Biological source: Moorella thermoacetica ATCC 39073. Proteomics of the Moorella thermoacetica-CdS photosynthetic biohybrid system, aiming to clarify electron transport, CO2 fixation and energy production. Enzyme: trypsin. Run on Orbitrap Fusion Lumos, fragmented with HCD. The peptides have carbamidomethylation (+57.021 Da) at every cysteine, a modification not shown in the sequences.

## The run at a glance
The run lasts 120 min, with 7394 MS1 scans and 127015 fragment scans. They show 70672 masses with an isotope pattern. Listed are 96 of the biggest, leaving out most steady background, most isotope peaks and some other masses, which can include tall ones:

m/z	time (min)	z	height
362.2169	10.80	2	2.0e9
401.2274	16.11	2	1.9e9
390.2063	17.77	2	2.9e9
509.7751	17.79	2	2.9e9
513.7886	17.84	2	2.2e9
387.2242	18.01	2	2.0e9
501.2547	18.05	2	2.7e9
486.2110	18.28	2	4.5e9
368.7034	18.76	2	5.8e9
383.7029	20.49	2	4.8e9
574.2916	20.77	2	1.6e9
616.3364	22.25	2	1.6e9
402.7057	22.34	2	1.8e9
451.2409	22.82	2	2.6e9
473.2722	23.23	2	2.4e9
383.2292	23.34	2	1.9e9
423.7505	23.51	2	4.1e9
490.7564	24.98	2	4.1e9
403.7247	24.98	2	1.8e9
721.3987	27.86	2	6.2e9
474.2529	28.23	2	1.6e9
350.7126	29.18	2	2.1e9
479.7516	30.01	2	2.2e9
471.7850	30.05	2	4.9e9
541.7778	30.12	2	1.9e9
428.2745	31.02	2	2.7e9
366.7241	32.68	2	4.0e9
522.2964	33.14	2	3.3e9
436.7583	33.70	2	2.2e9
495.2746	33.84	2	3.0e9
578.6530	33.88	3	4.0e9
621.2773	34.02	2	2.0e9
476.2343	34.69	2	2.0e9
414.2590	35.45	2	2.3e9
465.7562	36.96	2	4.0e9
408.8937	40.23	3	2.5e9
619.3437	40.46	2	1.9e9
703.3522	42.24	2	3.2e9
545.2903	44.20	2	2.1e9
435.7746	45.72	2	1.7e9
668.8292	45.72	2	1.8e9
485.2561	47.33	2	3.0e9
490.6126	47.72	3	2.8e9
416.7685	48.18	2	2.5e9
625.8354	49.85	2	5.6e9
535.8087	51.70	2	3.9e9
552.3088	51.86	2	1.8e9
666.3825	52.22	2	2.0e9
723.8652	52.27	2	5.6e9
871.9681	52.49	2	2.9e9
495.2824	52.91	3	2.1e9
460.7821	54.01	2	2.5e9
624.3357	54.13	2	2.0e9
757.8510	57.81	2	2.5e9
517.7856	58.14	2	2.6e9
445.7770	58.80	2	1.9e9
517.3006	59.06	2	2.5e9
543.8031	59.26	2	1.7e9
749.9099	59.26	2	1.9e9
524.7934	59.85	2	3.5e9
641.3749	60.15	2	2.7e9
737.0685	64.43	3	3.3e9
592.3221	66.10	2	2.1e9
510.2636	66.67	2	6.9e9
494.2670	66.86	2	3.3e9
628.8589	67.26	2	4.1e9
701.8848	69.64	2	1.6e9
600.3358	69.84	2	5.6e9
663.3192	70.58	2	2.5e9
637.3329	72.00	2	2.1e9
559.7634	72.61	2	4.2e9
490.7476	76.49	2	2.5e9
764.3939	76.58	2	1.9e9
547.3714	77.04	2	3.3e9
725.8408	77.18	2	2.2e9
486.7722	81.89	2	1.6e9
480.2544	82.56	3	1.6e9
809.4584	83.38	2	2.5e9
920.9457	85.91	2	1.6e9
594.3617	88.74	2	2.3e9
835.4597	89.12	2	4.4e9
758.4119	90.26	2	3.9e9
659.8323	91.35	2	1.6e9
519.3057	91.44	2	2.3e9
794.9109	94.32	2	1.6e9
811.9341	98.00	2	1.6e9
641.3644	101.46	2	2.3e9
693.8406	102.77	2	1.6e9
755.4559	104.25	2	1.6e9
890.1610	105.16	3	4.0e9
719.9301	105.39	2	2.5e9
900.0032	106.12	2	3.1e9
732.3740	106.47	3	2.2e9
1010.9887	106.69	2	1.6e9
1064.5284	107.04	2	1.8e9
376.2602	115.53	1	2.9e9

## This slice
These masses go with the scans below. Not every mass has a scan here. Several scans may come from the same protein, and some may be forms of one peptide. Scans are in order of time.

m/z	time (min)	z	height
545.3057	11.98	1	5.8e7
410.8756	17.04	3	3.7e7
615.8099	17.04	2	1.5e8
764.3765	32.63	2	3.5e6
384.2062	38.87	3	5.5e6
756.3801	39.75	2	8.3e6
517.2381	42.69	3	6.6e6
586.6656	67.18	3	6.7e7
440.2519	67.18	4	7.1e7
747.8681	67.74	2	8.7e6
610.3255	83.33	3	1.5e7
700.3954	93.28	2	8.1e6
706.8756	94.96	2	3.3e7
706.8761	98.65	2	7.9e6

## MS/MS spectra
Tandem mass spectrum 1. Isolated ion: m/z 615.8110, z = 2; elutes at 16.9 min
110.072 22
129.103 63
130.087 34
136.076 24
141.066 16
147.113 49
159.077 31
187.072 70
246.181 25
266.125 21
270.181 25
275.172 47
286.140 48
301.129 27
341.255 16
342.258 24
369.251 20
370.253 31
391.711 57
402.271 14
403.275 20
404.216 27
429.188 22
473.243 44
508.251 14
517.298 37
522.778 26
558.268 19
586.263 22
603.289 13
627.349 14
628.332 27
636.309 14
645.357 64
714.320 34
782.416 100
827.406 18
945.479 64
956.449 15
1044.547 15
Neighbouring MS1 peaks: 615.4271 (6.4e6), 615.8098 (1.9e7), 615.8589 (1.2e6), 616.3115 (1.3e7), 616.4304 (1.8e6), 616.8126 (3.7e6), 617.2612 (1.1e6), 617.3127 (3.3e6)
Putative peptide: GEVYHQIEGAK
Probability: 99%
Competing matches: none
Peaks accounted for: {"110.072": "imm. H", "129.103": "y1-H2O", "130.087": "y1-NH3", "136.076": "imm. Y", "147.113": "y1", "159.077": "a2", "187.072": "b2", "266.125": "internal-HQ", "275.172": "y3", "286.140": "b3", "301.129": "internal-YH", "391.711": "y7^2", "404.216": "y4", "429.188": "internal-YHQ", "473.243": "y8^2", "508.251": "internal-HQIE", "517.298": "y5", "522.778": "y9^2", "558.268": "a5", "586.263": "b5", "627.349": "y6-H2O", "628.332": "y6-NH3", "645.357": "y6", "714.320": "b6", "782.416": "y7", "827.406": "b7", "945.479": "y8", "956.449": "b8", "1044.547": "y9"}

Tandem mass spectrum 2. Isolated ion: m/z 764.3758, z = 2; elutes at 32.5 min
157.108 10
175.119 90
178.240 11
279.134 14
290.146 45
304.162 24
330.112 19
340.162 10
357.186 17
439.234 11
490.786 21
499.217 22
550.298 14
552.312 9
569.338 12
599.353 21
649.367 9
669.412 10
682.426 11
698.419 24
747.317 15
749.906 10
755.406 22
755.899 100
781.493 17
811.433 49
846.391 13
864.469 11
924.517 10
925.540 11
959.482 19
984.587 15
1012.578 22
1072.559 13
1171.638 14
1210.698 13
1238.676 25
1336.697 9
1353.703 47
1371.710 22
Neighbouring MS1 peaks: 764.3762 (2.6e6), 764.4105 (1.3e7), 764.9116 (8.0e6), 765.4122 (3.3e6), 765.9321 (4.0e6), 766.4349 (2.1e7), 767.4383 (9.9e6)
Putative peptide: QAM[Oxidation]EQLPDGPVQAK
Probability: 60%
Competing matches: none
Peaks accounted for: {"330.112": "b3-NH3", "599.353": "y6", "811.433": "y8", "924.517": "y9"}
Likely interfering peptide: RAEVILVSGSPEDR/2 at m/z 764.41, with y1 175.119, y2 290.146, b3 357.186, b5 569.338, b6 682.426, b7 781.493, y8 846.391, b9 925.540, y9 959.482, b10 1012.578, y10 1072.559, y11 1171.638, b12 1238.676, b13 1353.703, y13 1371.710

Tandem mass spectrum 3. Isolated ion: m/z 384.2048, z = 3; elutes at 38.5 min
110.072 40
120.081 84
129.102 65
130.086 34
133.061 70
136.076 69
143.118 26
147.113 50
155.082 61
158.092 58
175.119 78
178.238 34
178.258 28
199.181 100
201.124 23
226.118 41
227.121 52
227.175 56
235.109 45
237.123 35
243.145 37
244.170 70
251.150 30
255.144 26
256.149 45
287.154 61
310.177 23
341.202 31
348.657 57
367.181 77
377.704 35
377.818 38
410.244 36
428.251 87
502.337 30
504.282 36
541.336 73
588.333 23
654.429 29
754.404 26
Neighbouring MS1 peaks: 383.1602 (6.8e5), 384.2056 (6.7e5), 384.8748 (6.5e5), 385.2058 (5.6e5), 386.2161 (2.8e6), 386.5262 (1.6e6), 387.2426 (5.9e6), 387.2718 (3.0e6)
Putative peptide: LHIHSPSFVN
Probability: 60%
Competing matches: none
Peaks accounted for: {"110.072": "imm. H", "120.081": "imm. F", "133.061": "y1", "251.150": "b2", "377.704": "b7-H2O^2", "588.333": "b5", "754.404": "b7-H2O"}

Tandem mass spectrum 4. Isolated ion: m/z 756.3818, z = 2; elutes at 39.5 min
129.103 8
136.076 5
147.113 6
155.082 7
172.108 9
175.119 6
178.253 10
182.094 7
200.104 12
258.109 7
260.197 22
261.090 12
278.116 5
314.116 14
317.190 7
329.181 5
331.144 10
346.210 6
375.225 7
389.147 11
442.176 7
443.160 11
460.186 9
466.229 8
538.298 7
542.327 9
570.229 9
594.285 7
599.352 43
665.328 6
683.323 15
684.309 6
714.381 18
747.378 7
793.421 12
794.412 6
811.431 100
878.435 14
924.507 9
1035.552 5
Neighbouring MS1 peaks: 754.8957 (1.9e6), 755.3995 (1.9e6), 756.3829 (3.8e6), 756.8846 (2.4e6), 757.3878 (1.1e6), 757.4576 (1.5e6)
Putative peptide: QAMEQLPDGPVQAK
Probability: 99%
Competing matches: none
Peaks accounted for: {"129.103": "y1-H2O", "147.113": "y1", "155.082": "internal-GP", "172.108": "a2", "182.094": "b2-H2O", "200.104": "b2", "258.109": "internal-EQ", "261.090": "internal-ME", "314.116": "b3-NH3", "329.181": "y3-NH3", "331.144": "b3", "346.210": "y3", "389.147": "internal-MEQ", "442.176": "b4-H2O", "443.160": "b4-NH3", "460.186": "b4", "466.229": "internal-PDGPV", "542.327": "y5", "570.229": "b5-H2O", "594.285": "internal-PDGPVQ", "599.352": "y6", "683.323": "b6-H2O", "684.309": "b6-NH3", "714.381": "y7", "747.378": "p-H2O^2", "793.421": "y8-H2O", "794.412": "y8-NH3", "811.431": "y8", "924.507": "y9", "1035.552": "y10-NH3"}

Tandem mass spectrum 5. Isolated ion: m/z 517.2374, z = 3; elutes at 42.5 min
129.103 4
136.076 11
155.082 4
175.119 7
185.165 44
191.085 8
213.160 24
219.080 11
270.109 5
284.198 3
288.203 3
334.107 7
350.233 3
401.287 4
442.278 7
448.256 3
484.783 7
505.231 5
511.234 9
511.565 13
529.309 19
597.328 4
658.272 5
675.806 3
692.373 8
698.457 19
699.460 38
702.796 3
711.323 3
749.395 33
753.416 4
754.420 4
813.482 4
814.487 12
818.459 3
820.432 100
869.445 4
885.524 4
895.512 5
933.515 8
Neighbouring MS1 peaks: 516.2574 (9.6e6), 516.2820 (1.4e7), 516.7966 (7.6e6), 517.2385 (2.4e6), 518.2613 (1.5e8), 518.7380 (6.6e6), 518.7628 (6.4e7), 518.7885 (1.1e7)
Putative peptide: QAMEQLPDGPVQAK + a calcium ion in place of two protons (+37.947 Da) (site open)
Probability: 30%
Competing matches: none
Peaks accounted for: {"129.103": "y1-H2O", "511.234": "p-H2O^3", "511.565": "p-NH3^3", "675.806": "y12^2", "711.323": "y13^2"}

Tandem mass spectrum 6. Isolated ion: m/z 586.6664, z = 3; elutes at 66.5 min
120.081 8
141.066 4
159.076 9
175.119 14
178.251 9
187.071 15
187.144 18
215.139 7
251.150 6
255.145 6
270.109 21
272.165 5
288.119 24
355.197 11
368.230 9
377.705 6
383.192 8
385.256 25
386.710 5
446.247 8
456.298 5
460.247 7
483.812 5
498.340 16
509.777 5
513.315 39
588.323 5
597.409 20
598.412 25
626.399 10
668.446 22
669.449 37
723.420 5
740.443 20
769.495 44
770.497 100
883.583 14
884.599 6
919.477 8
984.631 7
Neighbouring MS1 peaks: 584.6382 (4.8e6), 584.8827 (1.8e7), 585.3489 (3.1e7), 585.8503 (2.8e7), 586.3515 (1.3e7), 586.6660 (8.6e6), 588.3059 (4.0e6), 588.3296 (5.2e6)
Putative peptide: LHIHSPSFVNLGALPR
Probability: 99%
Competing matches: none
Peaks accounted for: {"120.081": "imm. F", "175.119": "y1", "251.150": "b2", "255.145": "y2-NH3", "368.230": "y3-NH3", "377.705": "b7-H2O^2", "385.256": "y3", "386.710": "b7^2", "456.298": "y4", "460.247": "b8^2", "509.777": "b9^2", "513.315": "y5", "588.323": "b5", "626.399": "y6", "723.420": "y7-NH3", "740.443": "y7", "919.477": "b8"}
Likely interfering peptide: GETITAVIPIR/2 at m/z 585.35, with b2 187.071, b3 288.119, y4 498.340, y5 597.409, y6 668.446, y7 769.495

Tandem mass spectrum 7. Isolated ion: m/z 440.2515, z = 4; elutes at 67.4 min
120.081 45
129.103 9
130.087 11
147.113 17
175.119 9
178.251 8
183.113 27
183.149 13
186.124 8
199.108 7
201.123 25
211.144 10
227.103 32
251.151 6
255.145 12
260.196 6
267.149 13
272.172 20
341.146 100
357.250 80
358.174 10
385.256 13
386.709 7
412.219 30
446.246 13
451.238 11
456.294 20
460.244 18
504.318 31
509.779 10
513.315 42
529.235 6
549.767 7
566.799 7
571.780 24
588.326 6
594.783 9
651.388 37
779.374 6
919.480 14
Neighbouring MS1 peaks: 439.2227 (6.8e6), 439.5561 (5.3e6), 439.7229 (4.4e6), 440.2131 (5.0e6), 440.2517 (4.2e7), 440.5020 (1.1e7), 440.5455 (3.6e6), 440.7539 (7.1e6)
Same neutral mass as scan 6, in a different charge state. The peaks in common include scan 6's b7^2, b8, b8^2, b9^2, y1, y3, y4 and y5.
Putative peptide: LHIHSPSFVNLGALPR
Probability: 99%
Competing matches: none
Peaks accounted for: {"120.081": "imm. F", "175.119": "y1", "251.151": "b2", "255.145": "y2-NH3", "272.172": "y2", "385.256": "y3", "386.709": "b7^2", "451.238": "b8-H2O^2", "456.294": "y4", "460.244": "b8^2", "509.779": "b9^2", "513.315": "y5", "566.799": "b10^2", "588.326": "b5", "919.480": "b8"}

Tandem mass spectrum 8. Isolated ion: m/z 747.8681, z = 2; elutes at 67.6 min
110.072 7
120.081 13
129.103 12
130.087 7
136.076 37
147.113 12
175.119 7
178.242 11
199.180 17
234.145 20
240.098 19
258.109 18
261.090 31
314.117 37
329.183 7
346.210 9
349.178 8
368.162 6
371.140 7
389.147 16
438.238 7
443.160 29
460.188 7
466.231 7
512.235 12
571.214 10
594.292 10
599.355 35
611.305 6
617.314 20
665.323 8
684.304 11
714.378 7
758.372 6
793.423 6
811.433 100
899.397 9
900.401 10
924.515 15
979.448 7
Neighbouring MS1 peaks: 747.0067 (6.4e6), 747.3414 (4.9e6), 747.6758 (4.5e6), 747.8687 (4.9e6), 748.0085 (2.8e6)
Compared with scan 4, this peptide measures about 17.03 Da lighter. Shared peaks include that scan's y1, y3, y6, y7, y8 and y9. Shifted by that mass: scan 4's b3 to 314.117, b4 to 443.160.
Putative peptide: [Gln->pyro-Glu]-QAMEQLPDGPVQAK
Probability: 99%
Competing matches: none
Peaks accounted for: {"129.103": "y1-H2O", "130.087": "y1-NH3", "147.113": "y1", "240.098": "internal-EQ-H2O", "258.109": "internal-EQ", "261.090": "internal-ME", "314.117": "b3", "329.183": "y3-NH3", "346.210": "y3", "349.178": "y7-NH3^2", "371.140": "internal-MEQ-H2O", "389.147": "internal-MEQ", "443.160": "b4", "460.188": "internal-AMEQ", "466.231": "internal-PDGPV", "571.214": "b5", "594.292": "internal-PDGPVQ", "599.355": "y6", "684.304": "b6", "714.378": "y7", "793.423": "y8-H2O", "811.433": "y8", "924.515": "y9"}
Likely interfering peptide: IIGDHTDM[Oxidation]YAQGYFVYDSK/3 at m/z 747.01, with y2 234.145, y4 512.235, y5 611.305, y6 758.372, b8 899.397

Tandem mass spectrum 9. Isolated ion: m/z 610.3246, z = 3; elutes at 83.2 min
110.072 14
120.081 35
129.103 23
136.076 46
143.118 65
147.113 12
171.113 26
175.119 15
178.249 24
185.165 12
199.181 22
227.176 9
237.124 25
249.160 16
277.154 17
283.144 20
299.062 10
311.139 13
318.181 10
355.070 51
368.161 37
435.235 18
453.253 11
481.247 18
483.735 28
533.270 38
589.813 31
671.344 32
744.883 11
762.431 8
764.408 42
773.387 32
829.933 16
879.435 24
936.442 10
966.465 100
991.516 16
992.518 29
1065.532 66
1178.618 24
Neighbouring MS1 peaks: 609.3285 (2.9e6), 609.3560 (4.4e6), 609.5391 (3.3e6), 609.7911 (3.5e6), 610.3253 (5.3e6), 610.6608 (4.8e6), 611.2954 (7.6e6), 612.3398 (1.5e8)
Putative peptide: GILGFYLVSDGGSKPYR
Probability: 99%
Competing matches: none
Peaks accounted for: {"120.081": "imm. F", "136.076": "imm. Y", "143.118": "a2", "171.113": "b2", "175.119": "y1", "199.181": "internal-IL-CO", "227.176": "internal-IL", "249.160": "internal-YL-CO", "277.154": "internal-YL", "283.144": "internal-FY-CO", "311.139": "internal-FY", "318.181": "internal-LGF", "368.161": "internal-GFY", "435.235": "y3", "481.247": "internal-LGFY", "483.735": "y9^2", "533.270": "y10^2", "589.813": "y11^2", "671.344": "y12^2", "744.883": "y13^2", "764.408": "y7", "773.387": "y14^2", "829.933": "y15^2", "879.435": "y8", "966.465": "y9", "1065.532": "y10", "1178.618": "y11"}

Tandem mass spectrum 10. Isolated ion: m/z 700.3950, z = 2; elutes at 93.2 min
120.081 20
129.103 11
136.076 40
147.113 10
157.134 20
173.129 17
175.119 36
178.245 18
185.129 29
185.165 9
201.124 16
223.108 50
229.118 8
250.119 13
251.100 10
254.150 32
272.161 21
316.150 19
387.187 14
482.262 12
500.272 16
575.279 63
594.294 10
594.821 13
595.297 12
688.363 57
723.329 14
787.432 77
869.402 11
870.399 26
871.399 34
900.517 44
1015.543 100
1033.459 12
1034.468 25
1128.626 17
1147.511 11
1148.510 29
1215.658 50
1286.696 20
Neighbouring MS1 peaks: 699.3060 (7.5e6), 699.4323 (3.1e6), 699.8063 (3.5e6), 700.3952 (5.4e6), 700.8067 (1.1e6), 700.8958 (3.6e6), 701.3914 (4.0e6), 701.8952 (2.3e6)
Putative peptide: IASIDIVLGEVDR
Probability: 99%
Competing matches: none
Peaks accounted for: {"157.134": "a2", "173.129": "internal-SI-CO", "175.119": "y1", "185.129": "b2", "201.124": "internal-SI", "229.118": "internal-ID", "254.150": "b3-H2O", "272.161": "b3", "316.150": "internal-SID", "387.187": "internal-ASID", "482.262": "b5-H2O", "500.272": "b5", "575.279": "y5", "688.363": "y6", "787.432": "y7", "900.517": "y8", "1015.543": "y9", "1128.626": "y10", "1215.658": "y11", "1286.696": "y12"}

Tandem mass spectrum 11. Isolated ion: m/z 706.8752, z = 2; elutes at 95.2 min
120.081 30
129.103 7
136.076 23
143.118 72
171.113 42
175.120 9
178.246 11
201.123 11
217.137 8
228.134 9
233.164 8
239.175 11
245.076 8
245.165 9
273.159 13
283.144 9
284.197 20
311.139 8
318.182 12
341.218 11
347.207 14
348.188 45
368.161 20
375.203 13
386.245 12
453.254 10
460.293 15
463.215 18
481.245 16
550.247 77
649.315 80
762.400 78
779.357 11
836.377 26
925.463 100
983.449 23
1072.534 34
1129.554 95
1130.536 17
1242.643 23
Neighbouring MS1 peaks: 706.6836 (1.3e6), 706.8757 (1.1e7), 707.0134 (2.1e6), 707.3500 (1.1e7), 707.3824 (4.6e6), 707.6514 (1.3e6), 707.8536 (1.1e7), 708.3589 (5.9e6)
Relative to scan 9, this peptide measures about 416.22 Da lighter. The peaks in common include that scan's b2. Moved by the same mass: scan 9's y7 to 348.188 (y4 here), y8 to 463.215 (y5 here), y9 to 550.247 (y6 here), y10 to 649.315 (y7 here), y11 to 762.400 (y8 here).
Putative peptide: GILGFYLVSDGGSK
Probability: 99%
Competing matches: none
Peaks accounted for: {"120.081": "imm. F", "129.103": "y1-H2O", "136.076": "imm. Y", "143.118": "a2", "171.113": "b2", "273.159": "y3-H2O", "283.144": "internal-FY-CO", "284.197": "b3", "311.139": "internal-FY", "318.182": "internal-LGF", "341.218": "b4", "348.188": "y4", "368.161": "internal-GFY", "463.215": "y5", "481.245": "internal-LGFY", "550.247": "y6", "649.315": "y7", "762.400": "y8", "925.463": "y9", "1072.534": "y10", "1129.554": "y11", "1242.643": "y12"}

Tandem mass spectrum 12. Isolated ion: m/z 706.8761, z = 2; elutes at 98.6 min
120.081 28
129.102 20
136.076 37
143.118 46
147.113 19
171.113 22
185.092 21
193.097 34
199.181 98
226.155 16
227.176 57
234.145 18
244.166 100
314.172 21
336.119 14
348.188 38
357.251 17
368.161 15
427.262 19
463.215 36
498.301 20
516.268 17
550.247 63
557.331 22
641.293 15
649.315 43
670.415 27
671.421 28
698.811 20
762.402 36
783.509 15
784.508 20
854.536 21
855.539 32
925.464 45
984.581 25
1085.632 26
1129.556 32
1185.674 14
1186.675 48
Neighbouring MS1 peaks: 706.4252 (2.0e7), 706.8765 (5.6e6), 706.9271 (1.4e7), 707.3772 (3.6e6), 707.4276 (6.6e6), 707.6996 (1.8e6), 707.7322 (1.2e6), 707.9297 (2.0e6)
The same precursor as scan 11, but 3 min later. Shared peaks include that scan's b2, y4, y5, y6, y7, y8, y9 and y11.
Putative peptide: GILGFYLVSDGGSK
Probability: 99%
Competing matches: none
Peaks accounted for: {"120.081": "imm. F", "129.102": "y1-H2O", "136.076": "imm. Y", "143.118": "a2", "147.113": "y1", "171.113": "b2", "234.145": "y2", "348.188": "y4", "368.161": "internal-GFY", "463.215": "y5", "550.247": "y6", "649.315": "y7", "762.402": "y8", "925.464": "y9", "1129.556": "y11"}

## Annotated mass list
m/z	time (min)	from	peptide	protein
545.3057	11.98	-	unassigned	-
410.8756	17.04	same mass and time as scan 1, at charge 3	GEVYHQIEGAK	nuoD
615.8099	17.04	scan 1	GEVYHQIEGAK	nuoD
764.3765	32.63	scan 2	QAM[Oxidation]EQLPDGPVQAK (uncertain)	nuoD, if the peptide is right
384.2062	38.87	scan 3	LHIHSPSFVN (uncertain)	nuoD, if the peptide is right
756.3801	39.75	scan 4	QAMEQLPDGPVQAK	nuoD
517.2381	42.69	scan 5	QAMEQLPDGPVQAK with a calcium ion in place of two protons (+37.947 Da) (unlocalised) (only a guess)	nuoD, if the peptide is right
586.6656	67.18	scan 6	LHIHSPSFVNLGALPR	nuoD
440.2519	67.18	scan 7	LHIHSPSFVNLGALPR	nuoD
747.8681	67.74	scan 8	[Gln->pyro-Glu]-QAMEQLPDGPVQAK	nuoD
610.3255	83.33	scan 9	GILGFYLVSDGGSKPYR	nuoD
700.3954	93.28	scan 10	IASIDIVLGEVDR	nuoD
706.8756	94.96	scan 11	GILGFYLVSDGGSK	nuoD
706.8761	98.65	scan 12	GILGFYLVSDGGSK	nuoD

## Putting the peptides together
- Scans 1, 4, 6, 7, 8, 9, 10, 11 and 12: 6 peptides of NADH-quinone oxidoreductase subunit D (nuoD, Q2RJU4). These scans cover residues 279-292, 302-345 and 359-371 of its 371 residues. Scans 2, 3 and 5 may belong here too.